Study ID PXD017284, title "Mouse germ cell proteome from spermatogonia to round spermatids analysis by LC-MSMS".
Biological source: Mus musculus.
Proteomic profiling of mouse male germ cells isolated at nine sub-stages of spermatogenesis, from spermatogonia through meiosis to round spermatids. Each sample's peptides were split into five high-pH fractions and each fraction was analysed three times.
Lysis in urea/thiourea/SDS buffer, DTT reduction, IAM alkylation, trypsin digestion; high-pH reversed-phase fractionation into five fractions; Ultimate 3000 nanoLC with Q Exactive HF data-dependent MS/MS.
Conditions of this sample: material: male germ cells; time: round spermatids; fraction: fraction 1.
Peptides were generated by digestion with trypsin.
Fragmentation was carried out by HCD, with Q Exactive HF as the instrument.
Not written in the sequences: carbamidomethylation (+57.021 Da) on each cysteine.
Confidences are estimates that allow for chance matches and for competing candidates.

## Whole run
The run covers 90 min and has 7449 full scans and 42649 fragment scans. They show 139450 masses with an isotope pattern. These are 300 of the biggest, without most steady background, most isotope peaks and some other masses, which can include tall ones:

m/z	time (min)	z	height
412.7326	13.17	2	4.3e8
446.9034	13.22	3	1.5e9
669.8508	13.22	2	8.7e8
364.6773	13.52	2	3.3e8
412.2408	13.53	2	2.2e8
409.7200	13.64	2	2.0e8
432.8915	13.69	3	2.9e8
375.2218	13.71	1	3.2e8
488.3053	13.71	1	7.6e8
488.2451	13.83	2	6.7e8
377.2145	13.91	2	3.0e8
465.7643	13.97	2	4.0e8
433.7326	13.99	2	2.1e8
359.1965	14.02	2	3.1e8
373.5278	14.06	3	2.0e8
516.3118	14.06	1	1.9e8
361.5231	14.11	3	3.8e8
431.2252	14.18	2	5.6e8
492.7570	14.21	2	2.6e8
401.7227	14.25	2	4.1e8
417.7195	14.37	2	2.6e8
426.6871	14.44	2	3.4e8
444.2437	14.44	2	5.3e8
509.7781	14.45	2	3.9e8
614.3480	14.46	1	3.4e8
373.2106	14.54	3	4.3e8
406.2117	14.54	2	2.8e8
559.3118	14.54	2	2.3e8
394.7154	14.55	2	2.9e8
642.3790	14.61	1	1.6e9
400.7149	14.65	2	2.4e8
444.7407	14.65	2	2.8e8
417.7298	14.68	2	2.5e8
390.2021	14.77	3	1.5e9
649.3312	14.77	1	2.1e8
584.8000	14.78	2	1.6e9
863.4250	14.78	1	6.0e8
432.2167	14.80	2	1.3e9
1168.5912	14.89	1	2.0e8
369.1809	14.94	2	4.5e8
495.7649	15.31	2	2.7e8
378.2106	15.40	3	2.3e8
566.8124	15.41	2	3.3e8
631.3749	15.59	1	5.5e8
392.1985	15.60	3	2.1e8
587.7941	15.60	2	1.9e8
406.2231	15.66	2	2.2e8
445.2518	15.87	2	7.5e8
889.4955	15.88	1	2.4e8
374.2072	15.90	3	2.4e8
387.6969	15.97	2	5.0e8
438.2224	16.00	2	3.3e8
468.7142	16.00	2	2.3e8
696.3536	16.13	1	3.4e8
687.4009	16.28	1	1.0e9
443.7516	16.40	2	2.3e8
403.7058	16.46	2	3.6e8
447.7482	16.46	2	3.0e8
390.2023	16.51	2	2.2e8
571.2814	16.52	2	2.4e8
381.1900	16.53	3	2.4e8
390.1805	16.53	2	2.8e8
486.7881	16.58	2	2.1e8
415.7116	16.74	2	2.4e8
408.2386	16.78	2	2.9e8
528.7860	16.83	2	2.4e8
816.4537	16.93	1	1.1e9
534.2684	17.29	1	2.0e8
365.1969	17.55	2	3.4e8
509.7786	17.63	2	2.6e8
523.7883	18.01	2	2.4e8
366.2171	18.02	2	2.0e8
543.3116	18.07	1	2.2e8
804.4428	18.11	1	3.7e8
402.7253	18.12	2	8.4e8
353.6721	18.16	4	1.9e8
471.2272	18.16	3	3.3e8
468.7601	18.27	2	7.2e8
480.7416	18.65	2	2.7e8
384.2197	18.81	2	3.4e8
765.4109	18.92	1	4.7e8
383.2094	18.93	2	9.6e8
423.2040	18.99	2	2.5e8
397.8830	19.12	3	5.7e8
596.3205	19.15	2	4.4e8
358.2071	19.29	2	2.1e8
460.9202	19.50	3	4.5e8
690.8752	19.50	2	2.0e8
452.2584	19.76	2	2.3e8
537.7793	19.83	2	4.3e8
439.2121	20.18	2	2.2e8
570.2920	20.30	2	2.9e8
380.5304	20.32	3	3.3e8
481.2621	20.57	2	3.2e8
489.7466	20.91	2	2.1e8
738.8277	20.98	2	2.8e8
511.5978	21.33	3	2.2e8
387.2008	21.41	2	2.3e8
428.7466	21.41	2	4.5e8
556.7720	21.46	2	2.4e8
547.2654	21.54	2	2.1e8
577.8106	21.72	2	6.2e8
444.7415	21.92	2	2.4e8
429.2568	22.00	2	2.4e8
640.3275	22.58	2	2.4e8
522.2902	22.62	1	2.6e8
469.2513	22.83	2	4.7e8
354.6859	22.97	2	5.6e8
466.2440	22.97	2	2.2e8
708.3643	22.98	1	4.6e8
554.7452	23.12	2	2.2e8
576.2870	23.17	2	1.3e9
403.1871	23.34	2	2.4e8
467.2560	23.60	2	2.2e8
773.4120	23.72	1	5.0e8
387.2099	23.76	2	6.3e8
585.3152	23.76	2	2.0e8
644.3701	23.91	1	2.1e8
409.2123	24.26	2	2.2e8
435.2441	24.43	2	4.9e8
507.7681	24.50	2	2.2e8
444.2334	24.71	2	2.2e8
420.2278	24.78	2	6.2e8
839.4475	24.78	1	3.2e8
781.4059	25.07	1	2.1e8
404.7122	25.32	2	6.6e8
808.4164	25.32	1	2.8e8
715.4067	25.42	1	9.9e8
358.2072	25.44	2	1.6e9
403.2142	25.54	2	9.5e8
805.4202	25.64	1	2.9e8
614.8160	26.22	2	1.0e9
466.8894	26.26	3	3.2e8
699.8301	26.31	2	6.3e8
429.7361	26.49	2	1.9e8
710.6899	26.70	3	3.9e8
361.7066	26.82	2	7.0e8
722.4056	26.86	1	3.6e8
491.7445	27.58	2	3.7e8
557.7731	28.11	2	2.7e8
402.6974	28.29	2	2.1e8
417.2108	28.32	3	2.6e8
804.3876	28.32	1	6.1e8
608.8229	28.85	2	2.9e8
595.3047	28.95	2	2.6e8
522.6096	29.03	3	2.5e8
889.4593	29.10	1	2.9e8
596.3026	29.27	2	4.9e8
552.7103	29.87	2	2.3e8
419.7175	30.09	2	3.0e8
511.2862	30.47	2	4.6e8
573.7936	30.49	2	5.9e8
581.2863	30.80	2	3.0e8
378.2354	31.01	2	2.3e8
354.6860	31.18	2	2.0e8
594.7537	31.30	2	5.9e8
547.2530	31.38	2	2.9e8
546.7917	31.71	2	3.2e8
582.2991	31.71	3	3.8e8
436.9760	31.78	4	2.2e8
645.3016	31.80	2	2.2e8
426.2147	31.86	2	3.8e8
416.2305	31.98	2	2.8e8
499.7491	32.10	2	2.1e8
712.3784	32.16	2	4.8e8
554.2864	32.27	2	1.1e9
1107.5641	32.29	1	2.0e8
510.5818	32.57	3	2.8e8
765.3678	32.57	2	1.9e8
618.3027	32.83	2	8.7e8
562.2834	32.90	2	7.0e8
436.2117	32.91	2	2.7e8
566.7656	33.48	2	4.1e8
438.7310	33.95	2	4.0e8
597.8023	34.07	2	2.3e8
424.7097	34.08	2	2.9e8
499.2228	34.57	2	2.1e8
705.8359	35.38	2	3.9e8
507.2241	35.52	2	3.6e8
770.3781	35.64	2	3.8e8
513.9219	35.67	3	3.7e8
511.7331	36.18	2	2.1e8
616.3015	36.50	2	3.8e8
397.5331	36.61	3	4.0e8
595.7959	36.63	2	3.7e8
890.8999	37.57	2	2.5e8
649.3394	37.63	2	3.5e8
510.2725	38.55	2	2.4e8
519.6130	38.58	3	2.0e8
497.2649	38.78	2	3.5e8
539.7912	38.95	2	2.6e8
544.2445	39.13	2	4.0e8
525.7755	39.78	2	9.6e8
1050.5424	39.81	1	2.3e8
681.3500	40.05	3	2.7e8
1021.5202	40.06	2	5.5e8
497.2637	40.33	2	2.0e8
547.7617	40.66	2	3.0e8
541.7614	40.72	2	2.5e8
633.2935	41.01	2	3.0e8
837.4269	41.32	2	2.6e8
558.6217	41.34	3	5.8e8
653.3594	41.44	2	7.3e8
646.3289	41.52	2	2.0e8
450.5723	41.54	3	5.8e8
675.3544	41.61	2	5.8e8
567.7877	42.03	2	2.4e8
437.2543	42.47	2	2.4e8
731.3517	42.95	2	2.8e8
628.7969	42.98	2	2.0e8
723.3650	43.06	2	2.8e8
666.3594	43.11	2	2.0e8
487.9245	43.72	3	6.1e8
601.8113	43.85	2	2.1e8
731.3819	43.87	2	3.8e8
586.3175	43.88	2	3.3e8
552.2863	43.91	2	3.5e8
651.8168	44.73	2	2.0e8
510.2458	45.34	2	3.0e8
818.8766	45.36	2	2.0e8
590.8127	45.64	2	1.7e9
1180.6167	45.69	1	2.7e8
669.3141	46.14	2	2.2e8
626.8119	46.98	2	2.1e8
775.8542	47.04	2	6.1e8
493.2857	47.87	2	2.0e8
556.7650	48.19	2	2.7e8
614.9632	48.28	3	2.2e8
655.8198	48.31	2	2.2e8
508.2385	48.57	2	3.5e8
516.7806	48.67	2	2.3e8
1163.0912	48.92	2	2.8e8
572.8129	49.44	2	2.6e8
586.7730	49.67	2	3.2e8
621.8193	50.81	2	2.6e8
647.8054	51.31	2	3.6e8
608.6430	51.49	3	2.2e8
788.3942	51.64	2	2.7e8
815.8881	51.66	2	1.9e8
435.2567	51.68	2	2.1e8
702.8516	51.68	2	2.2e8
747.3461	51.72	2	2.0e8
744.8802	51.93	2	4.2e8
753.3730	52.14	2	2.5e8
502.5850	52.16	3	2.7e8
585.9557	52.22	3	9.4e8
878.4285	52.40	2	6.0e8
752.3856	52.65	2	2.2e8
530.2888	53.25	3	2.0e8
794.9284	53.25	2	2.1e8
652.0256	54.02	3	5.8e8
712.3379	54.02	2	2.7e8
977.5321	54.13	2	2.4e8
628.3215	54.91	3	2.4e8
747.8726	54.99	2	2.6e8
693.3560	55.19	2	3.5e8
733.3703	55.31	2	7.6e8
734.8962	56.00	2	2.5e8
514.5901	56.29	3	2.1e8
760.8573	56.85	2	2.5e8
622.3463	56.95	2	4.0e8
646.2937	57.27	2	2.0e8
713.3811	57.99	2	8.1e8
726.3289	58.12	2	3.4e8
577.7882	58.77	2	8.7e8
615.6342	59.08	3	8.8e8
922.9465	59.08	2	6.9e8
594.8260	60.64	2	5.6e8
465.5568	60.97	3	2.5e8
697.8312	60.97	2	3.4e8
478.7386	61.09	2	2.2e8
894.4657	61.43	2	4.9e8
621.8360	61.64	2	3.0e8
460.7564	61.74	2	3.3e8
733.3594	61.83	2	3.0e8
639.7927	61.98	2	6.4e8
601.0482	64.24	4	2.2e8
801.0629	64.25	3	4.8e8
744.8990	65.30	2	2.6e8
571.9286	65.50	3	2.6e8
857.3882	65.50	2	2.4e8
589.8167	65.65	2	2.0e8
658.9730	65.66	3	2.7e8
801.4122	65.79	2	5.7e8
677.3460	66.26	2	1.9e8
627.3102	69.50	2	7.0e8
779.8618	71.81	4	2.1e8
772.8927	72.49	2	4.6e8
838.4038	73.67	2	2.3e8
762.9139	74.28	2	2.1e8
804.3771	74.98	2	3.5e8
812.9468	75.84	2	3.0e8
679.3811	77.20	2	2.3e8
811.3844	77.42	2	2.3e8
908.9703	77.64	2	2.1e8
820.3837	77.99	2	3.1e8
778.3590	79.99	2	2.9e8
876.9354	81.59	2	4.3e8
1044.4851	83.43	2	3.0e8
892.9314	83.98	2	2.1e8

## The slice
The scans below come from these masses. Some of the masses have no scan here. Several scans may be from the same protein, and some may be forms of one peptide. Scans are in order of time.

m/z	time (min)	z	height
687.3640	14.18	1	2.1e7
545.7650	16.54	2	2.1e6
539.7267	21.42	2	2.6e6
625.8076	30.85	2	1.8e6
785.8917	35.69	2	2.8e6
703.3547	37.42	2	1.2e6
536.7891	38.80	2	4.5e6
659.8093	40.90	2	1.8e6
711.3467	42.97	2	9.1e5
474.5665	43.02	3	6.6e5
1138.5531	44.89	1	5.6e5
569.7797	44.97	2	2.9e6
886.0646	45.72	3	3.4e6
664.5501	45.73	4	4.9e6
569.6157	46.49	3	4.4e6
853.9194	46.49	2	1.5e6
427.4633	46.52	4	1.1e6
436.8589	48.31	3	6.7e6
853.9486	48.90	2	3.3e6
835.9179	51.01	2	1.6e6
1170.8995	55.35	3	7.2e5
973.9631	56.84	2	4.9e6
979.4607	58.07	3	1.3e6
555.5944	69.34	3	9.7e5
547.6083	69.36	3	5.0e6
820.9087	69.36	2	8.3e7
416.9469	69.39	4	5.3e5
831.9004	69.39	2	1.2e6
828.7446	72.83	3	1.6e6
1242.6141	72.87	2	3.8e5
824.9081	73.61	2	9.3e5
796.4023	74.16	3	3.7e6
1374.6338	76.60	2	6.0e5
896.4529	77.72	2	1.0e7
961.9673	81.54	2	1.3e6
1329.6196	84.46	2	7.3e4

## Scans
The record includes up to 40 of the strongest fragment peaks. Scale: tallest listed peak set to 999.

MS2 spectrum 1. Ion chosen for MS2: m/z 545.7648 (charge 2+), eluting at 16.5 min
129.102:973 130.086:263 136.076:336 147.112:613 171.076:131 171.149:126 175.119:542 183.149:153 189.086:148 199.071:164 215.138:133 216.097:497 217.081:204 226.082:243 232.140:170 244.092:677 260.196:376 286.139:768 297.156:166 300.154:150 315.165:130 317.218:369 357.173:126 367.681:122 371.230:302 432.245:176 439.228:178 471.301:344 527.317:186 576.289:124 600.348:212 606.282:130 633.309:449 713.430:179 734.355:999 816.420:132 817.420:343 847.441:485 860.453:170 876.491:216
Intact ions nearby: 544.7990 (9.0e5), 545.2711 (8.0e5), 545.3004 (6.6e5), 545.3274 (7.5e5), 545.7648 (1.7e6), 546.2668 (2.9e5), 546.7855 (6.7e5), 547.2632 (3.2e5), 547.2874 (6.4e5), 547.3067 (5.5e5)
Assignments:
m/z 175.12: y1+ +R
m/z 439.23: y3+ +TY
m/z 576.29: y4+ +H
m/z 633.31: y5+ +G
m/z 734.36: y6+ +T
m/z 367.68: y6++
m/z 847.44: y7+ +I
m/z 244.09: b2+ +NE
m/z 357.17: b3+ +I
m/z 226.08: b2-H2O+
m/z 216.10: a2+
m/z 136.08: immonium Y
Peptide matches:
1. NEITGHTYR | confident

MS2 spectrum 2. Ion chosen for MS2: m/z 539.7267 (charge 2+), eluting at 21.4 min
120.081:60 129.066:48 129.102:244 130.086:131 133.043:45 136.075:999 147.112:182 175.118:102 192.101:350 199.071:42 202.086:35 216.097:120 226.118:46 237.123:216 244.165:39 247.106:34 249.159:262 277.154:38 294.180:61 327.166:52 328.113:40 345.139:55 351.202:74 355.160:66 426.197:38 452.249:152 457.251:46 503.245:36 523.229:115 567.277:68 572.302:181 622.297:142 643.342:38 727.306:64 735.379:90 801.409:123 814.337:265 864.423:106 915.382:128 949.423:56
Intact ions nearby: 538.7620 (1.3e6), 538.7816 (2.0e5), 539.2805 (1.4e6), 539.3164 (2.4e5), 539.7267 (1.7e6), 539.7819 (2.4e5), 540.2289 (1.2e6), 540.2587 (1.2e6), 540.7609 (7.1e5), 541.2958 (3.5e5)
Assignments:
m/z 147.11: y1+ +K
m/z 294.18: y2+ +F
m/z 351.20: y3+ +G
m/z 452.25: y4+ +T
m/z 567.28: y5+ +D
m/z 727.31: y6+ +C
m/z 814.34: y7+ +S
m/z 915.38: y8+ +T
m/z 129.10: y1-H2O+
m/z 130.09: y1-NH3+
m/z 277.15: y2-NH3+
m/z 247.11: b2-H2O+
m/z 237.12: a2+
m/z 120.08: immonium F
m/z 133.04: immonium C(cam)
m/z 136.08: immonium Y
Peptide matches:
1. YTSCDTGFK | confident

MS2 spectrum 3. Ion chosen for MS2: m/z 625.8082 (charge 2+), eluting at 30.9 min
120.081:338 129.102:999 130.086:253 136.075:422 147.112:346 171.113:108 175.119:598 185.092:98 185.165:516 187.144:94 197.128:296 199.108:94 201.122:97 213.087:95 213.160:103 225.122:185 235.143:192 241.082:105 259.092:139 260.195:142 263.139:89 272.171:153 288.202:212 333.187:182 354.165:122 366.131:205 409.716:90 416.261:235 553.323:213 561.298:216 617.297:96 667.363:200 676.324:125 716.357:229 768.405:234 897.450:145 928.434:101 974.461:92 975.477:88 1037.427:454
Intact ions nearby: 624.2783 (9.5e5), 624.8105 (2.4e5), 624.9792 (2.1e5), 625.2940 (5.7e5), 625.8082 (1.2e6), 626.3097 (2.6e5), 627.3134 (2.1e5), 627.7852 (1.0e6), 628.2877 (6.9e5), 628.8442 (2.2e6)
Assignments:
m/z 175.12: y1+ +R
m/z 288.20: y2+ +L
m/z 416.26: y3+ +Q
m/z 553.32: y4+ +H
m/z 667.36: y5+ +N
m/z 768.41: y6+ +T
m/z 897.45: y7+ +E
m/z 225.12: b2+ +[Gln->pyro-Glu]-QL
m/z 354.17: b3+ +E
m/z 197.13: a2+
m/z 617.30: p-NH3++
Peptide matches:
1. [Gln->pyro-Glu]-QLEETNHQLR | confident

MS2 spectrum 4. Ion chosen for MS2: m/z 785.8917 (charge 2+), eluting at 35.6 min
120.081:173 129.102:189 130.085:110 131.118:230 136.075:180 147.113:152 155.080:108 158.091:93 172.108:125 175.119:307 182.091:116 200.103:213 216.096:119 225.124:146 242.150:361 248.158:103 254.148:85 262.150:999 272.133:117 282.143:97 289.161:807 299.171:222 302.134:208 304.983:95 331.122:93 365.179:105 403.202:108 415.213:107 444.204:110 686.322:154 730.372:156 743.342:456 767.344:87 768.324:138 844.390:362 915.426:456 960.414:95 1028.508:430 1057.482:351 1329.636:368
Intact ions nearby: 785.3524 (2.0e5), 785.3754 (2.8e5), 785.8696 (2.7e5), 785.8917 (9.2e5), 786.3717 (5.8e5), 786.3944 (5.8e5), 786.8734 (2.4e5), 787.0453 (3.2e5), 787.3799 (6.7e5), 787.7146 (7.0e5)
Assignments:
m/z 175.12: y1+ +R
m/z 289.16: y2+ +N
m/z 686.32: y6+
m/z 743.34: y7+ +G
m/z 844.39: y8+ +T
m/z 915.43: y9+ +A
m/z 1028.51: y10+ +L
m/z 1329.64: y13+ +SDV
m/z 242.15: b2+ +LQ
m/z 444.20: b4+ +SD
m/z 158.09: y1-NH3+
m/z 272.13: y2-NH3+
m/z 225.12: b2-NH3+
m/z 155.08: GP internal
m/z 216.10: QS internal
m/z 302.13: SDV internal
m/z 331.12: QSD internal
Peptide matches:
1. LQSDVLATGPANN[Deamidated]NR | likely
2. LQSDVLATGPAN[Deamidated]NNR | unlikely
The doubt is over which residue is modified.

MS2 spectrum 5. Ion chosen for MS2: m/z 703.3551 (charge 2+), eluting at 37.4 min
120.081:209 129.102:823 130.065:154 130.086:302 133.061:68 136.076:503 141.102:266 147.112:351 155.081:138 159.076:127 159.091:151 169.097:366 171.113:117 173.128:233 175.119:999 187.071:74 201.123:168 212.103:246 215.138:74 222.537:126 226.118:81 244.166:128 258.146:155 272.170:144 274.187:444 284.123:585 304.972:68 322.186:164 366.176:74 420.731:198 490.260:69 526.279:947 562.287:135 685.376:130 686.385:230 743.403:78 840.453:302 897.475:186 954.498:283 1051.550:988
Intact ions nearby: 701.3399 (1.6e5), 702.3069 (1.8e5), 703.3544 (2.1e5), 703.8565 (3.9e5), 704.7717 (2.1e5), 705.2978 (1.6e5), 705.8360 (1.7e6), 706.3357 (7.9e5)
Assignments:
m/z 175.12: y1+ +R
m/z 490.26: y4+ +LSD
m/z 686.39: y6+ +PV
m/z 743.40: y7+ +G
m/z 840.45: y8+ +P
m/z 420.73: y8++
m/z 897.48: y9+ +G
m/z 954.50: y10+ +G
m/z 1051.55: y11+ +P
m/z 526.28: y11++
m/z 187.07: b2+ +DA
m/z 284.12: b3+ +P
m/z 159.08: a2+
m/z 141.10: AP-CO internal
m/z 155.08: PG internal
m/z 169.10: AP internal
m/z 173.13: LS-CO internal
m/z 201.12: LS internal
m/z 212.10: PGG internal
m/z 226.12: APG internal
m/z 366.18: PGGPG internal
Peptide matches:
1. DAPAPGGPGPVLSDR | confident

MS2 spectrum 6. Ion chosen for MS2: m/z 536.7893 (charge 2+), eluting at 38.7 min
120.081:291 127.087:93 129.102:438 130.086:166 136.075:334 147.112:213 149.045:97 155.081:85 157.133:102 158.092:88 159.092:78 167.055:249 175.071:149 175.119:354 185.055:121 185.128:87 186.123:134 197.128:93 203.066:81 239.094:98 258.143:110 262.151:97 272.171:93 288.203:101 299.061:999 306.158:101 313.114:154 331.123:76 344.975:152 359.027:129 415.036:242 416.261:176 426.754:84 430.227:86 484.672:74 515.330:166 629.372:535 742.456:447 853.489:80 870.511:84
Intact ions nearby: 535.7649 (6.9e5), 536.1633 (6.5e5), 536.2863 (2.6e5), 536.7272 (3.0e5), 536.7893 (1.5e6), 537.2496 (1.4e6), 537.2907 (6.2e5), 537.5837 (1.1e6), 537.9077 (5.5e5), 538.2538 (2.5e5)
Assignments:
m/z 175.12: y1+ +R
m/z 288.20: y2+ +L
m/z 416.26: y3+ +Q
m/z 515.33: y4+ +V
m/z 629.37: y5+ +N
m/z 742.46: y6+ +L
m/z 870.51: y7+ +Q
m/z 203.07: b2+ +DS
m/z 331.12: b3+ +Q
m/z 158.09: y1-NH3+
m/z 853.49: y7-NH3+
m/z 185.06: b2-H2O+
m/z 313.11: b3-H2O+
m/z 175.07: a2+
Peptide matches:
1. DSQLNVQLR | confident

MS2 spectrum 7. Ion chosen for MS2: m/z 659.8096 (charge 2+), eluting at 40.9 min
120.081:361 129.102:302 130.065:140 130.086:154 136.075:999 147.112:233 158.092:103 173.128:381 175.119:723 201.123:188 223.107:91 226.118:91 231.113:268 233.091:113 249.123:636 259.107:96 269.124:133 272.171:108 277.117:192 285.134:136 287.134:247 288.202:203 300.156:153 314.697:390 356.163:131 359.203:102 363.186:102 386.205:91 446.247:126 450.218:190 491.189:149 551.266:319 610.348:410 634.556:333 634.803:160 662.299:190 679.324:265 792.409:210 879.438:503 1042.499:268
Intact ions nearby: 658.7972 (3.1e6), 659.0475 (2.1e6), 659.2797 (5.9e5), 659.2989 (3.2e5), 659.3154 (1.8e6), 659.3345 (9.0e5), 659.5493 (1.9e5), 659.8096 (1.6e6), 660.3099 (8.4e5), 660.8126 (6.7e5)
Assignments:
m/z 147.11: y1+ +K
m/z 363.19: y3+ +SE
m/z 450.22: y4+ +S
m/z 551.27: y5+ +T
m/z 679.32: y6+ +Q
m/z 792.41: y7+ +L
m/z 879.44: y8+ +S
m/z 1042.50: y9+ +Y
m/z 277.12: b2+ +EF
m/z 129.10: y1-H2O+
m/z 130.09: y1-NH3+
m/z 662.30: y6-NH3+
m/z 259.11: b2-H2O+
m/z 249.12: a2+
m/z 173.13: SL-CO internal
m/z 201.12: SL internal
m/z 120.08: immonium F
m/z 136.08: immonium Y
Peptide matches:
1. EFYSLQTSSEK | confident

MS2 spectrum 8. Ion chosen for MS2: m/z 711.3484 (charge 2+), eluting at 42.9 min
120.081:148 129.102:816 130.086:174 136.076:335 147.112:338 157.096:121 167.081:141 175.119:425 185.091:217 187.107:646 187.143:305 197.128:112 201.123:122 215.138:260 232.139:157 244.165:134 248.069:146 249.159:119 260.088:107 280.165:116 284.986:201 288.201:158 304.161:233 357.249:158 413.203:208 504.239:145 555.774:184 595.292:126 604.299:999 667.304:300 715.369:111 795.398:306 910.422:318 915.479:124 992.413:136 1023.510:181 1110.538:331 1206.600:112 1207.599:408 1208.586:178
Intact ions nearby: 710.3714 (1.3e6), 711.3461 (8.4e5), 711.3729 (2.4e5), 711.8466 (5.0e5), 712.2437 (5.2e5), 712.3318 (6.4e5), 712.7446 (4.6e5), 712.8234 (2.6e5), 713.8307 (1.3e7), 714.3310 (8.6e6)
Assignments:
m/z 175.12: y1+ +R
m/z 304.16: y2+ +E
m/z 504.24: y4+ +AE
m/z 667.30: y5+ +Y
m/z 795.40: y6+ +K
m/z 910.42: y7+ +D
m/z 1023.51: y8+ +L
m/z 1110.54: y9+ +S
m/z 555.77: y9++
m/z 1207.60: y10+ +P
m/z 604.30: y10++
m/z 595.29: y10-H2O++
m/z 187.11: a2+
m/z 157.10: PS-CO internal
m/z 167.08: PS-H2O internal
m/z 185.09: PS internal
m/z 197.13: VP internal
m/z 201.12: SL internal
m/z 413.20: PSLD internal
m/z 136.08: immonium Y
Peptide matches:
1. DVPSLDKYAEER | confident

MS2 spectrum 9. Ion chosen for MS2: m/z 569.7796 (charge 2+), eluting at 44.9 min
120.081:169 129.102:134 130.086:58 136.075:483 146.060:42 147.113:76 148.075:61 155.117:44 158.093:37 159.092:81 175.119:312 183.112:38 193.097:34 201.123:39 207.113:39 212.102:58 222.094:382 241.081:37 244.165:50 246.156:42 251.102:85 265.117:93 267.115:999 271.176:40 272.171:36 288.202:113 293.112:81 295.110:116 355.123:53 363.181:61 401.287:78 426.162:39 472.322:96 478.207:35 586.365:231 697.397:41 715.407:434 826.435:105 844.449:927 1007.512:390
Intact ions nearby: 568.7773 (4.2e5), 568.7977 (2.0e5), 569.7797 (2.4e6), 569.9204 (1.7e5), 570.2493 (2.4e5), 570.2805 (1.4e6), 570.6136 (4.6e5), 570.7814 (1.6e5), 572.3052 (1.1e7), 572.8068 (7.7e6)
Assignments:
m/z 175.12: y1+ +R
m/z 288.20: y2+ +L
m/z 401.29: y3+ +L
m/z 472.32: y4+ +A
m/z 586.37: y5+ +N
m/z 715.41: y6+ +E
m/z 844.45: y7+ +E
m/z 1007.51: y8+ +Y
m/z 295.11: b2+ +MY
m/z 158.09: y1-NH3+
m/z 271.18: y2-NH3+
m/z 697.40: y6-H2O+
m/z 826.44: y7-H2O+
m/z 267.12: a2+
m/z 265.12: YE-CO internal
m/z 293.11: YE internal
m/z 136.08: immonium Y
Peptide matches:
1. MYEENALLR | confident

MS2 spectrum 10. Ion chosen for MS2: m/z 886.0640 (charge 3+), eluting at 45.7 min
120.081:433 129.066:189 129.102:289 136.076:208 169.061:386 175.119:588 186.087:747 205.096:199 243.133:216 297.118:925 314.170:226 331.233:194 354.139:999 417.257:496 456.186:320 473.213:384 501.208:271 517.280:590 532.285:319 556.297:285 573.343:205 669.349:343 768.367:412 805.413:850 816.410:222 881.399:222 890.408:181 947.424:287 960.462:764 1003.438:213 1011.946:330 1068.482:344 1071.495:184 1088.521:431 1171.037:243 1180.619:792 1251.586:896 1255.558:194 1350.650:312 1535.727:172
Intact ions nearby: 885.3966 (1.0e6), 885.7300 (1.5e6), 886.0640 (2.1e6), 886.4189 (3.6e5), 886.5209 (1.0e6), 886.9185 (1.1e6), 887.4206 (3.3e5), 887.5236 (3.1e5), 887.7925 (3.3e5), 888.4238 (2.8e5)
Assignments:
m/z 175.12: y1+ +R
m/z 417.26: y3+ +NK
m/z 532.29: y4+ +D
m/z 816.41: y6+ +FH
m/z 960.46: y8+ +GS
m/z 1088.52: y9+ +Q
m/z 1251.59: y10+ +Y
m/z 1350.65: y11+ +V
m/z 1535.73: y13+ +GQ
m/z 768.37: y13++
m/z 947.42: y16++ +DQD
m/z 1011.95: y17++ +E
m/z 1068.48: y18++ +L
m/z 1071.50: y9-NH3+
m/z 881.40: y15-NH3++
m/z 1003.44: y17-NH3++
m/z 169.06: b2-H2O+
m/z 297.12: b3-H2O+
m/z 354.14: b4-H2O+
m/z 501.21: b5-H2O+
m/z 186.09: GQ internal
m/z 205.10: GF internal
m/z 243.13: LE internal
m/z 120.08: immonium F
m/z 136.08: immonium Y
Peptide matches:
1. EGQGFLEDQDGQVYQGSFHDNKR picked at isotope +2 | confident

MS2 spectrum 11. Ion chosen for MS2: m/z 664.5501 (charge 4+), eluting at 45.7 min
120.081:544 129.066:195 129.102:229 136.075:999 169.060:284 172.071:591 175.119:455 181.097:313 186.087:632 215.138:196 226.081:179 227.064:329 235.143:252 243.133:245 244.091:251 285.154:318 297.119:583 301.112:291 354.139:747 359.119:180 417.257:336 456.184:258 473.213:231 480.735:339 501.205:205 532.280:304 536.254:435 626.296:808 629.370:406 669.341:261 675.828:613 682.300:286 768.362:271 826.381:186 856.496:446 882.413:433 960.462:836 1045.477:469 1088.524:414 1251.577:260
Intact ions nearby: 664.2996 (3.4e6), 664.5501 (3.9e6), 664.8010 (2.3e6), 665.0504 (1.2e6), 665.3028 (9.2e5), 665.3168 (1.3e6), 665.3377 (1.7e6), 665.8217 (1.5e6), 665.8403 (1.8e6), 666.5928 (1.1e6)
Assignments:
m/z 175.12: y1+ +R
m/z 417.26: y3+ +NK
m/z 532.28: y4+ +D
m/z 669.34: y5+ +H
m/z 960.46: y8+ +GSF
m/z 480.74: y8++
m/z 1088.52: y9+ +Q
m/z 1251.58: y10+ +Y
m/z 626.30: y10++
m/z 675.83: y11++ +V
m/z 768.36: y13++ +GQ
m/z 536.25: y9-NH3++
m/z 169.06: b2-H2O+
m/z 297.12: b3-H2O+
m/z 354.14: b4-H2O+
m/z 501.21: b5-H2O+
m/z 186.09: GQ internal
m/z 215.14: LE-CO internal
m/z 243.13: LE internal
m/z 244.09: DQ internal
m/z 285.15: GQV internal
m/z 301.11: QDG internal
m/z 359.12: DQD internal
m/z 120.08: immonium F
m/z 136.08: immonium Y
Peptide matches:
1. EGQGFLEDQDGQVYQGSFHDNKR picked at isotope +1 | probable

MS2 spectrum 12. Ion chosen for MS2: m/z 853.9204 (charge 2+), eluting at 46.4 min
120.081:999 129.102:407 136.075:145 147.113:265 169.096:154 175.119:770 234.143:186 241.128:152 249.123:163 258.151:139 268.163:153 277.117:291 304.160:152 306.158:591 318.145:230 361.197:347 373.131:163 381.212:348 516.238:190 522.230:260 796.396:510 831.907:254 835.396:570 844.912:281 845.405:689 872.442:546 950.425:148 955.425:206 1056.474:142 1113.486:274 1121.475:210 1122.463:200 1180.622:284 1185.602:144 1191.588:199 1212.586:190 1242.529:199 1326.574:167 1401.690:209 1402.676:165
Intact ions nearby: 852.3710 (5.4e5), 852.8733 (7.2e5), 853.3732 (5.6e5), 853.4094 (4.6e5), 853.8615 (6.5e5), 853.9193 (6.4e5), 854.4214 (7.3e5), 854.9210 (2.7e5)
Assignments:
m/z 175.12: y1+ +R
m/z 306.16: y2+ +M
m/z 522.23: y4+ +SE
m/z 835.40: y7+ +ALE
m/z 950.43: y8+ +D
m/z 1191.59: y10+ +LK
m/z 258.15: b2+ +TR
m/z 516.24: b4+ +EE
m/z 872.44: b7+ +LKD
m/z 1185.60: b10+ +ALE
m/z 1401.69: b12+ +SE
m/z 241.13: b2-NH3+
m/z 844.91: p-H2O++
m/z 845.41: p-NH3++
Peptide matches:
1. TREELKDALESEMR | confident

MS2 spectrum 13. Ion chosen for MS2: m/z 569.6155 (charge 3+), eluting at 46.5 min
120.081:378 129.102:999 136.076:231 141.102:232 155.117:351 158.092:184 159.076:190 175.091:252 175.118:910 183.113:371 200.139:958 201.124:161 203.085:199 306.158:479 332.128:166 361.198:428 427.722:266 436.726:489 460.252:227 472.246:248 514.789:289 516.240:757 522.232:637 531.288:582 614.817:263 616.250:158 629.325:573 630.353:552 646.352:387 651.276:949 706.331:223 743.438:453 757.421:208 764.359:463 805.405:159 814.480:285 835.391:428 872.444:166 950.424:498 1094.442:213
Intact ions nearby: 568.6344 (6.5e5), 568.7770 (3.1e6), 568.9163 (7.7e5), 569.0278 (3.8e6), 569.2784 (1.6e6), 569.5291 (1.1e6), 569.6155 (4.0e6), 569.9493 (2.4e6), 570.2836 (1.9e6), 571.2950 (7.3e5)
Same neutral mass as scan 12, at another charge and at about the same time. The peaks in common include scan 12's b4+, b7+, y1+, y2+, y4+, y7+ and y8+.
Assignments:
m/z 175.12: y1+ +R
m/z 306.16: y2+ +M
m/z 522.23: y4+ +SE
m/z 651.28: y5+ +E
m/z 764.36: y6+ +L
m/z 835.39: y7+ +A
m/z 950.42: y8+ +D
m/z 516.24: b4+
m/z 629.33: b5+ +L
m/z 757.42: b6+ +K
m/z 872.44: b7+ +D
m/z 436.73: b7++
m/z 472.25: b8++ +A
m/z 158.09: y1-NH3+
m/z 427.72: b7-H2O++
Peptide matches:
1. TREELKDALESEMR | confident

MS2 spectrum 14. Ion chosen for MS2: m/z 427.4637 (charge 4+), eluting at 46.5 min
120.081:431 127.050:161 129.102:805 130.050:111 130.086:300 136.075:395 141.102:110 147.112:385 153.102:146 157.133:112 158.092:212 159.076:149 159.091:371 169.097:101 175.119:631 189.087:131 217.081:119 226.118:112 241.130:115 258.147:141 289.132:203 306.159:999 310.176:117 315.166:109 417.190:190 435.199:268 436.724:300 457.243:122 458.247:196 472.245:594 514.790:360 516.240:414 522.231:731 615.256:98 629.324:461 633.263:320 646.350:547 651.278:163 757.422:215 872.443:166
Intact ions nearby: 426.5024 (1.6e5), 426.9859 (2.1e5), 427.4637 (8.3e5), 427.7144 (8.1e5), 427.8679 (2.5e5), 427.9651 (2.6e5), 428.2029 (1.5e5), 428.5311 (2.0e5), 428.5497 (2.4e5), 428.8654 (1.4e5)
Same neutral mass as scan 12, at another charge and at about the same time. Shared peaks include scan 12's b4+, b7+, y1+, y2+ and y4+.
Assignments:
m/z 175.12: y1+ +R
m/z 306.16: y2+ +M
m/z 435.20: y3+ +E
m/z 522.23: y4+ +S
m/z 651.28: y5+ +E
m/z 516.24: b4+
m/z 629.32: b5+ +L
m/z 315.17: b5++
m/z 757.42: b6+ +K
m/z 872.44: b7+ +D
m/z 436.72: b7++
m/z 472.25: b8++ +A
m/z 158.09: y1-NH3+
m/z 289.13: y2-NH3+
m/z 417.19: y3-H2O+
m/z 633.26: y5-H2O+
m/z 241.13: b2-NH3+
m/z 189.09: ES-CO internal
m/z 217.08: ES internal
Peptide matches:
1. TREELKDALESEMR | confident

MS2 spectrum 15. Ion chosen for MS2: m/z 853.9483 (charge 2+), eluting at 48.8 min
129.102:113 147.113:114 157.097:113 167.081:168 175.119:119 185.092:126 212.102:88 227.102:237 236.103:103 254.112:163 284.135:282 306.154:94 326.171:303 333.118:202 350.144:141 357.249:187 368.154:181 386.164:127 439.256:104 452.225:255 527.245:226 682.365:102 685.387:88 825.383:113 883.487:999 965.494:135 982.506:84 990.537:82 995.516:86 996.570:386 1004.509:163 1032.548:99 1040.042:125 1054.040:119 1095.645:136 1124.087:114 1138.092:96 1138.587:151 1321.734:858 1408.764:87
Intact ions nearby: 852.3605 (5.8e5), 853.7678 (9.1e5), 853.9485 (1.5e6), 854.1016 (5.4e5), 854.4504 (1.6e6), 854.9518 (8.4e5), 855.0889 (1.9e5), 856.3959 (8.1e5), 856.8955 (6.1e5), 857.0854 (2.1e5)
Assignments:
m/z 147.11: y1+ +K
m/z 357.25: y3+ +PL
m/z 685.39: y6+ +AQE
m/z 883.49: y8+ +PT
m/z 996.57: y9+ +L
m/z 1095.65: y10+ +V
m/z 1321.73: y12+ +PE
m/z 1408.76: y13+ +S
m/z 212.10: b3+ +GGP
m/z 386.16: b5+ +SS
m/z 129.10: y1-H2O+
m/z 368.15: b5-H2O+
m/z 1004.51: b11-H2O+
m/z 157.10: PS-CO internal
m/z 167.08: PS-H2O internal
m/z 185.09: PS internal
m/z 227.10: PE internal
m/z 326.17: PEV internal
m/z 439.26: PEVL internal
m/z 527.25: PTAQE internal
Peptide matches:
1. GGPSSPEVLPTAQEPLK | confident

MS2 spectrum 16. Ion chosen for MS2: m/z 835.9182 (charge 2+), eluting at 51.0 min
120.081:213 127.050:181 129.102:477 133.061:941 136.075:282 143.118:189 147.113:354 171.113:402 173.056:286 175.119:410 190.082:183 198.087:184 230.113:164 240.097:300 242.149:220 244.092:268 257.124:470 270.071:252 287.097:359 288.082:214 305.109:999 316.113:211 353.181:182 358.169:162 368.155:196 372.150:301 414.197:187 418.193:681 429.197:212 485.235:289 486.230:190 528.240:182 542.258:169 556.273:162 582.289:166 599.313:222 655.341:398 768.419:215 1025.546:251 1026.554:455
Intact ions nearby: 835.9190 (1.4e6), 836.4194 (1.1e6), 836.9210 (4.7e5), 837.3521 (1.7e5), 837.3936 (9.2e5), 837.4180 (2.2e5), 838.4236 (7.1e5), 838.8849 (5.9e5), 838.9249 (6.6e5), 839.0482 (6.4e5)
Assignments:
m/z 133.06: y1+ +N
m/z 190.08: y2+ +G
m/z 305.11: y3+ +N[Deamidated]
m/z 418.19: y4+ +L
m/z 171.11: b2+ +VA
m/z 655.34: b6+
m/z 768.42: b7+ +L
m/z 173.06: y2-NH3+
m/z 287.10: y3-H2O+
m/z 288.08: y3-NH3+
m/z 143.12: a2+
m/z 358.17: TQQ internal
m/z 372.15: DQQ internal
m/z 414.20: QLN[Deamidated]G internal
m/z 485.24: IDQQ internal
m/z 486.23: TQQQ internal
Peptide matches:
1. VAIDQQLTQQQLN[Deamidated]GN | confident

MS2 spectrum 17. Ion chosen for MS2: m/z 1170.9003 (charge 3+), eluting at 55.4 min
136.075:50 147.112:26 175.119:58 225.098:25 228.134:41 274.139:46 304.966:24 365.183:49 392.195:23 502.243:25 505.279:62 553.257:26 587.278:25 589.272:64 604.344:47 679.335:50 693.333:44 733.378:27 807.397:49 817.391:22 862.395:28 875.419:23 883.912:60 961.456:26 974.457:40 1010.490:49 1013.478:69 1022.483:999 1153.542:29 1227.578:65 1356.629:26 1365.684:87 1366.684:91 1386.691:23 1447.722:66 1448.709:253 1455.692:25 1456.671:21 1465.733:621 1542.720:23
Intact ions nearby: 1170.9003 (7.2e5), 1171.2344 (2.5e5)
Assignments: -
Peptide matches: no confident match

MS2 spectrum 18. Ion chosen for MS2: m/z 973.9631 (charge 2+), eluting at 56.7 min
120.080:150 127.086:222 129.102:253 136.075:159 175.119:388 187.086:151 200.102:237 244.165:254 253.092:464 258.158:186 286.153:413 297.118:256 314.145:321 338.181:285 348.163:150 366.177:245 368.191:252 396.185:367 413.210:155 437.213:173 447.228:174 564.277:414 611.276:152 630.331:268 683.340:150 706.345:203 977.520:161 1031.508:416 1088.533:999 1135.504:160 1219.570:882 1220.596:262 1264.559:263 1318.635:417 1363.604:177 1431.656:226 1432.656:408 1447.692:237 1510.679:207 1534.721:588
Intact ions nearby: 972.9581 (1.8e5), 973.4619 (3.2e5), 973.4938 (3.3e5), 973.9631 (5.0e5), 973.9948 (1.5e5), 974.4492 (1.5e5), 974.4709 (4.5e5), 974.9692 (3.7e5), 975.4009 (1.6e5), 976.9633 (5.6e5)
Assignments:
m/z 175.12: y1+ +R
m/z 338.18: y2+ +Y
m/z 564.28: y4+ +PE
m/z 706.35: y6+ +AA
m/z 1031.51: y9+ +PVE
m/z 1088.53: y10+ +G
m/z 1219.57: y11+ +M
m/z 1318.64: y12+ +V
m/z 1447.69: y13+ +E
m/z 1534.72: y14+ +S
m/z 200.10: b2+ +QA
m/z 314.15: b3+ +N
m/z 413.21: b4+ +V
m/z 297.12: b3-NH3+
m/z 396.19: b4-NH3+
m/z 611.28: b6-H2O+
m/z 286.15: a3+
m/z 136.08: immonium Y
Peptide matches:
1. QANVSEVMGPVEAAPEYR | confident

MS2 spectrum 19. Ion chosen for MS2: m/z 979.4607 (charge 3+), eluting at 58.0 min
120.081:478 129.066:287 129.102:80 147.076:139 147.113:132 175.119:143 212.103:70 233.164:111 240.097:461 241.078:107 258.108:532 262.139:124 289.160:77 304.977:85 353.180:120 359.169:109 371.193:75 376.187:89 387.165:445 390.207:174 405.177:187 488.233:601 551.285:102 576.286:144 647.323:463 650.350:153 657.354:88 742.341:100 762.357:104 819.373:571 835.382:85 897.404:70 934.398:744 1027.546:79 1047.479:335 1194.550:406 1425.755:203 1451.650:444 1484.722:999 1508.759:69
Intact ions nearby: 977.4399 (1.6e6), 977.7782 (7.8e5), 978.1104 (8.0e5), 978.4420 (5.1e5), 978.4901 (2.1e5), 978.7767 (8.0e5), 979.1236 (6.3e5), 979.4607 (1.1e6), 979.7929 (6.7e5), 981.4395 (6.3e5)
Assignments: -
Peptide matches: no confident match

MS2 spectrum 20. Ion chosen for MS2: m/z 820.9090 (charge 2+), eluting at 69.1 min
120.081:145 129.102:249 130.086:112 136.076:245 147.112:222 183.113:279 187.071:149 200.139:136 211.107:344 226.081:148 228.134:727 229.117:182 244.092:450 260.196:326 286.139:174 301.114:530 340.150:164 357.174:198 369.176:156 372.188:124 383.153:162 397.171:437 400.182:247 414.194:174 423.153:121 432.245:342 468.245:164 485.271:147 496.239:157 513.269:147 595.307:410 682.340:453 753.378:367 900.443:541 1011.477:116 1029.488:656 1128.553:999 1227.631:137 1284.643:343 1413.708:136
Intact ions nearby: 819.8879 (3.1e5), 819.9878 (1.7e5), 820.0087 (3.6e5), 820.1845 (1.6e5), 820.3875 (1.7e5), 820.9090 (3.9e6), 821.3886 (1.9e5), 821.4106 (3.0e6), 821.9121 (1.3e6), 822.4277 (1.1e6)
Assignments:
m/z 147.11: y1+ +K
m/z 260.20: y2+ +L
m/z 432.25: y4+ +GD
m/z 595.31: y5+ +Y
m/z 682.34: y6+ +S
m/z 753.38: y7+ +A
m/z 900.44: y8+ +F
m/z 1029.49: y9+ +E
m/z 1128.55: y10+ +V
m/z 1227.63: y11+ +V
m/z 1284.64: y12+ +G
m/z 228.13: b2+ +LN
m/z 357.17: b3+ +E
m/z 414.19: b4+ +G
m/z 513.27: b5+ +V
m/z 129.10: y1-H2O+
m/z 130.09: y1-NH3+
m/z 1011.48: y9-H2O+
m/z 211.11: b2-NH3+
m/z 340.15: b3-NH3+
m/z 397.17: b4-NH3+
m/z 496.24: b5-NH3+
m/z 200.14: a2+
m/z 485.27: a5+
m/z 187.07: EG internal
m/z 226.08: NE-H2O internal
m/z 229.12: VE internal
m/z 244.09: NE internal
m/z 286.14: EGV internal
m/z 301.11: NEG internal
m/z 400.18: NEGV internal
m/z 423.15: SYGD internal
m/z 120.08: immonium F
m/z 136.08: immonium Y
Peptide matches:
1. LNEGVVEFASYGDLK | confident

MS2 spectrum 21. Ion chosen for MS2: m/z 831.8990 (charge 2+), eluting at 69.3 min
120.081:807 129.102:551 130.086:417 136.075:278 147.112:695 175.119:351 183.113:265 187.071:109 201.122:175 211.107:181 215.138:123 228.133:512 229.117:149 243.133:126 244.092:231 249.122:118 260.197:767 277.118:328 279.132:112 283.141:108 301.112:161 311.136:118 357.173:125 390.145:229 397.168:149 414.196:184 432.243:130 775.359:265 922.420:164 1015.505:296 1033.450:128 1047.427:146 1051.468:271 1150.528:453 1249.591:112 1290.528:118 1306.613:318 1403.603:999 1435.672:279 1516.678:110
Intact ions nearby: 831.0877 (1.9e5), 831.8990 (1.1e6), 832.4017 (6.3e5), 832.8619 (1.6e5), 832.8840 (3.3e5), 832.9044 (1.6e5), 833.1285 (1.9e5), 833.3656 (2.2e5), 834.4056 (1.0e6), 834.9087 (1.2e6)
Relative to scan 20, the neutral mass is about 21.98 Da heavier. The peaks in common include scan 20's b2+, b3+, b4+, y1+, y2+ and y4+. Moved by the same mass: scan 20's y9+ to 1051.47, y10+ to 1150.53, y11+ to 1249.59, y12+ to 1306.61.
Assignments:
m/z 147.11: y1+ +K
m/z 260.20: y2+ +L
m/z 432.24: y4+ +GD
m/z 1051.47: y9+
m/z 1150.53: y10+ +V
m/z 1249.59: y11+ +V
m/z 1306.61: y12+ +G
m/z 1435.67: y13+ +E
m/z 775.36: y14++ +N
m/z 228.13: b2+ +LN
m/z 357.17: b3+ +E
m/z 414.20: b4+ +G
m/z 1403.60: b13+
m/z 1516.68: b14+ +L
m/z 129.10: y1-H2O+
m/z 130.09: y1-NH3+
m/z 1033.45: y9-H2O+
m/z 211.11: b2-NH3+
m/z 397.17: b4-NH3+
m/z 187.07: EG internal
m/z 201.12: DL-CO internal
m/z 229.12: DL internal
m/z 244.09: NE internal
m/z 301.11: NEG internal
m/z 120.08: immonium F
m/z 136.08: immonium Y
Peptide matches:
1. LNEGVVEFASYGDLK, carrying a sodium ion in place of a proton (+21.982 Da) at an undetermined site | probable

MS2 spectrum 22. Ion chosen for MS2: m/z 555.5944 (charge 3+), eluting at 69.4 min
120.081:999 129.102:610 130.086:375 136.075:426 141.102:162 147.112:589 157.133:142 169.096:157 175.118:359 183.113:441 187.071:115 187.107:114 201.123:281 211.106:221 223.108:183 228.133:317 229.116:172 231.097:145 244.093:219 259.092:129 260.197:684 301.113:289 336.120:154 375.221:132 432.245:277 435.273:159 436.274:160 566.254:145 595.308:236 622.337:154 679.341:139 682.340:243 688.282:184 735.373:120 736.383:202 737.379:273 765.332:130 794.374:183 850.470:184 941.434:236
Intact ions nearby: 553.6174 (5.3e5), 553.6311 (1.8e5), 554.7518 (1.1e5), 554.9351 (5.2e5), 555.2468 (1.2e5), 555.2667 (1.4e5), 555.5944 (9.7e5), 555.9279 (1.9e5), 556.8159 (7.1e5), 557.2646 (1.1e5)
Against scan 20, this peptide measures about 23.96 Da heavier. The peaks in common include scan 20's b2+, y1+, y2+, y4+, y5+ and y6+.
Assignments:
m/z 147.11: y1+ +K
m/z 260.20: y2+ +L
m/z 375.22: y3+ +D
m/z 432.25: y4+ +G
m/z 595.31: y5+ +Y
m/z 682.34: y6+ +S
m/z 228.13: b2+ +LN
m/z 765.33: b7+
m/z 129.10: y1-H2O+
m/z 130.09: y1-NH3+
m/z 735.37: y7-H2O+
m/z 211.11: b2-NH3+
m/z 201.12: VE-CO internal
m/z 229.12: VE internal
m/z 336.12: YGD internal
m/z 120.08: immonium F
m/z 136.08: immonium Y
Peptide matches:
1. LNEGVVEFASYGDLK and an aluminium ion in place of three protons (+23.958 Da), position not fixed by the fragments | probable

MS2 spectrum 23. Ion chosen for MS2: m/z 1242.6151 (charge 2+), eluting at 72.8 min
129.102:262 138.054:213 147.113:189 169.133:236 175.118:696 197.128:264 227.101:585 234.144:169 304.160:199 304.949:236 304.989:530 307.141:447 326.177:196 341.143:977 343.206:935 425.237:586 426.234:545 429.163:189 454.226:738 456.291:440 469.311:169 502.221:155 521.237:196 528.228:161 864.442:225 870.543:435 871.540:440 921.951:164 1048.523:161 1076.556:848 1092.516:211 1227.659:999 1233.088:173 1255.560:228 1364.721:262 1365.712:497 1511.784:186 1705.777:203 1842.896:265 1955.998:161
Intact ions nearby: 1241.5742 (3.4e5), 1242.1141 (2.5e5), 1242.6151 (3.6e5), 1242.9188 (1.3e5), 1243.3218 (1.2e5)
Assignments:
m/z 175.12: y1+ +R
m/z 343.21: y3+ +PA
m/z 456.29: y4+ +L
m/z 870.54: y8+
m/z 1227.66: y12+
m/z 1364.72: y13+ +H
m/z 1511.78: y14+ +F
m/z 429.16: b4+
m/z 528.23: b5+ +V
m/z 1255.56: b12+
m/z 326.18: y3-NH3+
m/z 1233.09: p-NH3++
m/z 425.24: PVLD internal
m/z 871.54: y8+ isotope
Peptide matches:
1. DSEPVLDSGAFHGQGDTLSILPAR picked at isotope +2 | probable

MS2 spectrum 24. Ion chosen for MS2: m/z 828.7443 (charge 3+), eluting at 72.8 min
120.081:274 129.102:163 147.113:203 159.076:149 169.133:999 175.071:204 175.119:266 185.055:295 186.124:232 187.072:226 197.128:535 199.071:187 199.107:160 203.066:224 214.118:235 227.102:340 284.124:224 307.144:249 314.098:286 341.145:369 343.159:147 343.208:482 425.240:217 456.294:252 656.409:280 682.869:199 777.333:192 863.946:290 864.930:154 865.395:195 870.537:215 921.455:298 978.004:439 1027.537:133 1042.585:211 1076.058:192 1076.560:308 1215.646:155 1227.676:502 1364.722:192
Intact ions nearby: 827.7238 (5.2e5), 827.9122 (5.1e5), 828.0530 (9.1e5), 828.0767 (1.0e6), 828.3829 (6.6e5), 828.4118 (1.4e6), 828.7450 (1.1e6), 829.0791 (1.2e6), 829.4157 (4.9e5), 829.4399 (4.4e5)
Assignments:
m/z 175.12: y1+ +R
m/z 343.21: y3+ +PA
m/z 456.29: y4+ +L
m/z 656.41: y6+ +SI
m/z 870.54: y8+ +TL
m/z 1042.59: y10+ +GD
m/z 1227.68: y12+ +GQ
m/z 1364.72: y13+ +H
m/z 682.87: y13++
m/z 863.95: y17++
m/z 921.46: y18++ +D
m/z 978.00: y19++ +L
m/z 1027.54: y20++ +V
m/z 1076.06: y21++ +P
m/z 203.07: b2+ +DS
m/z 185.06: b2-H2O+
m/z 314.10: b3-H2O+
m/z 175.07: a2+
m/z 169.13: PV-CO internal
m/z 197.13: PV internal
m/z 199.11: EP-CO internal
m/z 227.10: EP internal
m/z 425.24: PVLD internal
m/z 120.08: immonium F
m/z 1076.56: y21++ isotope
Peptide matches:
1. DSEPVLDSGAFHGQGDTLSILPAR picked at isotope +2 | confident

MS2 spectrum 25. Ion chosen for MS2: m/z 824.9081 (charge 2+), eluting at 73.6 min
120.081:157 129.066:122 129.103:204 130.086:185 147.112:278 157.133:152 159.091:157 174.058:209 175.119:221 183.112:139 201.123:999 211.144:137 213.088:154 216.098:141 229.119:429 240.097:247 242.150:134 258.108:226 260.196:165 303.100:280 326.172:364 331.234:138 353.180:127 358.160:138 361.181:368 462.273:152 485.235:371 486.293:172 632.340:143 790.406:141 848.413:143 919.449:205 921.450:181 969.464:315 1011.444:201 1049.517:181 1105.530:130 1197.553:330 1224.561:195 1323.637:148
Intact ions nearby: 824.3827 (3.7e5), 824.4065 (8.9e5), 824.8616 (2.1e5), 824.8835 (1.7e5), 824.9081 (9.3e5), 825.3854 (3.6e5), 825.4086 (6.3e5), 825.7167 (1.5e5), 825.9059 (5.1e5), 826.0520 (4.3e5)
Assignments:
m/z 147.11: y1+ +K
m/z 260.20: y2+ +I
m/z 331.23: y3+ +A
m/z 462.27: y4+ +M
m/z 790.41: y7+ +DNV
m/z 921.45: y8+ +M
m/z 1049.52: y9+ +Q
m/z 229.12: b2+ +DI
m/z 358.16: b3+ +E
m/z 129.10: y1-H2O+
m/z 130.09: y1-NH3+
m/z 201.12: a2+
Peptide matches:
1. DIEQLQMDNVMAIK picked at isotope +1 | confident

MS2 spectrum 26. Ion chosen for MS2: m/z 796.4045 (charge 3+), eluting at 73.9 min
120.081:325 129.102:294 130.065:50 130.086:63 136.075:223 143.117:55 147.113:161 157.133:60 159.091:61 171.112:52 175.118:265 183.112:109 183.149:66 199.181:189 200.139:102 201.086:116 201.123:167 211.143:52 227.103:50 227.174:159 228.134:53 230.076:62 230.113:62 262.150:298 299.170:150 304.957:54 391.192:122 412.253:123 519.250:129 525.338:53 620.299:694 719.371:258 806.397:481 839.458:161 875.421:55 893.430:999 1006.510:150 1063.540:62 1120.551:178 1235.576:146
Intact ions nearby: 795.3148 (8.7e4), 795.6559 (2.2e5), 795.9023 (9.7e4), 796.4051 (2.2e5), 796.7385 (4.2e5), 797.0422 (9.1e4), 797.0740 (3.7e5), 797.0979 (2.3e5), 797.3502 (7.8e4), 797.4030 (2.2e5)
Assignments:
m/z 175.12: y1+ +R
m/z 262.15: y2+ +S
m/z 391.19: y3+ +E
m/z 519.25: y4+ +Q
m/z 620.30: y5+ +T
m/z 719.37: y6+ +V
m/z 806.40: y7+ +S
m/z 893.43: y8+ +S
m/z 1006.51: y9+ +L
m/z 1063.54: y10+ +G
m/z 1120.55: y11+ +G
m/z 1235.58: y12+ +D
m/z 227.17: b2+ +IL
m/z 412.25: b4+ +AN
m/z 525.34: b5+ +L
m/z 839.46: b8+ +EQG
m/z 875.42: y8-H2O+
m/z 199.18: a2+
m/z 143.12: GL-CO internal
m/z 171.11: GL internal
m/z 183.11: LS-H2O internal
m/z 200.14: NL-CO internal
m/z 201.09: AE internal
m/z 201.12: LS internal
m/z 228.13: NL internal
m/z 230.08: DGG internal
m/z 230.11: TQ internal
m/z 299.17: LAN internal
Peptide matches:
1. ILANLEQGLAEDGGLSSVTQESR | confident

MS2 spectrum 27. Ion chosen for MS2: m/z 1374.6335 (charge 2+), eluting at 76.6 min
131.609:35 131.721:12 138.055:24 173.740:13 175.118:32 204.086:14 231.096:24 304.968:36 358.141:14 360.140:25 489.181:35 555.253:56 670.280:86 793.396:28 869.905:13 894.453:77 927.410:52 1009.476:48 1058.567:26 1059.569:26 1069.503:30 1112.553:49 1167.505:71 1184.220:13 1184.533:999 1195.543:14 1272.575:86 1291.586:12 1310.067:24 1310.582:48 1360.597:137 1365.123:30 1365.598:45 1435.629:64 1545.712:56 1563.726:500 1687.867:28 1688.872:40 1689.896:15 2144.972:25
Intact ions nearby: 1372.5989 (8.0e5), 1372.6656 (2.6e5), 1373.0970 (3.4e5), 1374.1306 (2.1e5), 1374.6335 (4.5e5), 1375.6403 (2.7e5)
Assignments:
m/z 894.45: y8+
m/z 1009.48: y9+ +D
m/z 1195.54: y11+ +AD
m/z 1310.58: y12+ +D
m/z 1563.73: y14+ +PR
m/z 793.40: b7+
m/z 1069.50: b9+ +FE
m/z 1184.53: b10+ +D
m/z 869.91: b15++
m/z 927.41: b16++ +D
m/z 1272.58: b22++
m/z 1545.71: y14-H2O+
m/z 1167.51: b10-NH3+
m/z 1365.12: p-H2O++
m/z 1365.60: p-NH3++
m/z 555.25: PRDAD internal
m/z 670.28: PRDADD internal
Peptide matches:
1. RGFGFVEFEDPRDADDAVYELDGK picked at isotope +1 | probable

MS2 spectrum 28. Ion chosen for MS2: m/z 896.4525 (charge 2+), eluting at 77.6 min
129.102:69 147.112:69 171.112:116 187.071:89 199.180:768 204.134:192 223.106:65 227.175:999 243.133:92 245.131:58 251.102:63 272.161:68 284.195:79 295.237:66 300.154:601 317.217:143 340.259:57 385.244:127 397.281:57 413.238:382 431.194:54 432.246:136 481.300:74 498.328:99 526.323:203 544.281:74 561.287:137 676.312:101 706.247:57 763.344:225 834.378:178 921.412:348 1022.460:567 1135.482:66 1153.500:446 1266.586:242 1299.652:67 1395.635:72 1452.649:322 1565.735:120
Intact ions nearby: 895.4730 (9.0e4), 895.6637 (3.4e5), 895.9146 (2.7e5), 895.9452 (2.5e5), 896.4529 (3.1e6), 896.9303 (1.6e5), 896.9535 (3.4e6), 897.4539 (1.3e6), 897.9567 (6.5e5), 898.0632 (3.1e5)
Assignments:
m/z 147.11: y1+ +K
m/z 204.13: y2+ +G
m/z 317.22: y3+ +L
m/z 432.25: y4+ +D
m/z 561.29: y5+ +E
m/z 676.31: y6+ +D
m/z 763.34: y7+ +S
m/z 834.38: y8+ +A
m/z 921.41: y9+ +S
m/z 1022.46: y10+ +T
m/z 1153.50: y11+ +M
m/z 1266.59: y12+ +L
m/z 1395.64: y13+ +E
m/z 1452.65: y14+ +G
m/z 1565.74: y15+ +I
m/z 227.18: b2+ +IL
m/z 340.26: b3+ +I
m/z 397.28: b4+ +G
m/z 526.32: b5+ +E
m/z 129.10: y1-H2O+
m/z 1135.48: y11-H2O+
m/z 199.18: a2+
m/z 498.33: a5+
m/z 171.11: IG internal
m/z 187.07: GE internal
m/z 243.13: EL internal
m/z 245.13: LM internal
m/z 284.20: LIG internal
m/z 300.15: IGE internal
m/z 413.24: LIGE internal
m/z 431.19: GELM internal
Peptide matches:
1. ILIGELMTSASDEDLGK | confident

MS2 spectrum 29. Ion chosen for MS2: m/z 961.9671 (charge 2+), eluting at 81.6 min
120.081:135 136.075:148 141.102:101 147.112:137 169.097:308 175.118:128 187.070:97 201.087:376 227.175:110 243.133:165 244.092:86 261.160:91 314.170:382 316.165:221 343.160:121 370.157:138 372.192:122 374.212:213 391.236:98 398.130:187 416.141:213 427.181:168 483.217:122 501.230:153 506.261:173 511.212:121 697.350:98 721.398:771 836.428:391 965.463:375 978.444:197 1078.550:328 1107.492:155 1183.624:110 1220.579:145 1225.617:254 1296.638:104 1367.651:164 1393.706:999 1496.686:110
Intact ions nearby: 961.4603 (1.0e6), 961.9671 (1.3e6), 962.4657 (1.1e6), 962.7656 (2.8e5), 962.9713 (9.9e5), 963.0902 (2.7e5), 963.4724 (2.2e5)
Assignments:
m/z 147.11: y1+ +K
m/z 391.24: y3+ +MI
m/z 506.26: y4+ +N[Deamidated]
m/z 978.44: y8+
m/z 1107.49: y9+ +E
m/z 1220.58: y10+ +L
m/z 1367.65: y11+ +F
m/z 1496.69: y12+ +E
m/z 201.09: b2+ +AE
m/z 314.17: b3+ +L
m/z 374.21: y3-NH3+
m/z 120.08: immonium F
Peptide matches:
1. AELLEFLESQQEN[Deamidated]MIK | confident

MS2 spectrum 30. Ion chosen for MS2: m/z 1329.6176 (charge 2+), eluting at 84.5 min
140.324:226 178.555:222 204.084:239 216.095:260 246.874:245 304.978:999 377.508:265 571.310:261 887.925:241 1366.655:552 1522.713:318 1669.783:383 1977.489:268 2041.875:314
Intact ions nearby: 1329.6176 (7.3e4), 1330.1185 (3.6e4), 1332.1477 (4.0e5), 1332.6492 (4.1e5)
Assignments:
m/z 1366.66: y11+
m/z 1522.71: b13+
Peptide matches:
1. ISMSVQQRCTTVMPTRCVSTCR | possible

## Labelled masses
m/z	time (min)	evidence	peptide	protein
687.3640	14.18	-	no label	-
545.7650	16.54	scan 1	NEITGHTYR	Dennd5b
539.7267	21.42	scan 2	YTSCDTGFK	Nt5c2
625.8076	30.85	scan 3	[Gln->pyro-Glu]-QLEETNHQLR	Pibf1
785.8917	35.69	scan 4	LQSDVLATGPANN[Deamidated]NR (site uncertain)	Dennd5b
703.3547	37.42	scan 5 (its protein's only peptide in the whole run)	DAPAPGGPGPVLSDR	Dennd4b (rests on one peptide)
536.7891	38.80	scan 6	DSQLNVQLR	Dennd5b
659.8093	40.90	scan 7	EFYSLQTSSEK	Pibf1
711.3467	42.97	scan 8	DVPSLDKYAEER	Gtf2h4
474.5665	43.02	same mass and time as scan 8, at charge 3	DVPSLDKYAEER	Gtf2h4
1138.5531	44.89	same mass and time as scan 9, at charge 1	MYEENALLR	Dennd5b
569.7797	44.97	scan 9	MYEENALLR	Dennd5b
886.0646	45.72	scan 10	EGQGFLEDQDGQVYQGSFHDNKR picked at isotope +2	Morn1
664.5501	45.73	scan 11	EGQGFLEDQDGQVYQGSFHDNKR picked at isotope +1	Morn1
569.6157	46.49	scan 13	TREELKDALESEMR	Dnajc13
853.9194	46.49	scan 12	TREELKDALESEMR	Dnajc13
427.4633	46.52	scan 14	TREELKDALESEMR	Dnajc13
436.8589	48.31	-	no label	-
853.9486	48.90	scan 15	GGPSSPEVLPTAQEPLK	Morn1
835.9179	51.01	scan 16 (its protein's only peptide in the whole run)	VAIDQQLTQQQLN[Deamidated]GN	Phf6 (rests on one peptide)
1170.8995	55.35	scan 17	no label	-
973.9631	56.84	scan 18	QANVSEVMGPVEAAPEYR	Prpf31
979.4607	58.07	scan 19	no label	-
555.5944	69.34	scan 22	LNEGVVEFASYGDLK with an aluminium ion in place of three protons (+23.958 Da); the site is not settled	Srsf5
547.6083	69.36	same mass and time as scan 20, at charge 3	LNEGVVEFASYGDLK	Srsf5
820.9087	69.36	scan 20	LNEGVVEFASYGDLK	Srsf5
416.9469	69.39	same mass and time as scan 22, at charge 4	LNEGVVEFASYGDLK with an aluminium ion in place of three protons (+23.958 Da) (unlocalised)	Srsf5
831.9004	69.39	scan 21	LNEGVVEFASYGDLK, carrying a sodium ion in place of a proton (+21.982 Da) at an undetermined site	Srsf5
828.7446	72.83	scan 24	DSEPVLDSGAFHGQGDTLSILPAR picked at isotope +2	Morn1
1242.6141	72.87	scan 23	DSEPVLDSGAFHGQGDTLSILPAR picked at isotope +2	Morn1
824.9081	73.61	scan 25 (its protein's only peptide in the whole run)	DIEQLQMDNVMAIK picked at isotope +1	Bbx (rests on one peptide)
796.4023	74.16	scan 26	ILANLEQGLAEDGGLSSVTQESR	Trappc12
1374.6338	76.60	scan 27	RGFGFVEFEDPRDADDAVYELDGK picked at isotope +1	Srsf5
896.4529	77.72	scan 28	ILIGELMTSASDEDLGK	Dennd5b
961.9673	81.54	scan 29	AELLEFLESQQEN[Deamidated]MIK	Dnajc13
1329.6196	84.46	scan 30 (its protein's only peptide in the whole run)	ISMSVQQRCTTVMPTRCVSTCR (uncertain)	Nell1, if the peptide is right (rests on one peptide)

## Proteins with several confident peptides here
- Scans 1, 4, 6, 9 and 28: 5 peptides of DENN domain-containing protein 5B (Dennd5b, A2RSQ0). These scans cover residues 495-503, 658-672, 1015-1023, 1042-1058 and 1234-1242 of its 1274 residues.
- Scans 3 and 7: 2 peptides of Progesterone immunomodulatory binding factor 1 (Pibf1, E9Q6K3). These scans cover residues 137-146 and 501-511 of its 756 residues.
- Scans 10, 11, 15, 23 and 24: 3 peptides of MORN repeat containing 1 (Morn1, A2RTS7). These scans cover residues 119-141, 326-349 and 396-412 of its 477 residues.
- Scans 12, 13, 14 and 29: 2 peptides of DnaJ heat shock protein family (Hsp40) member C13 (Dnajc13, D4AFX7). These scans cover residues 785-798 and 1655-1670 of its 2248 residues.
- Scans 20, 21, 22 and 27: 2 peptides of Serine/arginine-rich splicing factor 5 (Srsf5, O35326). These scans cover residues 37-60 and 144-158 of its 269 residues.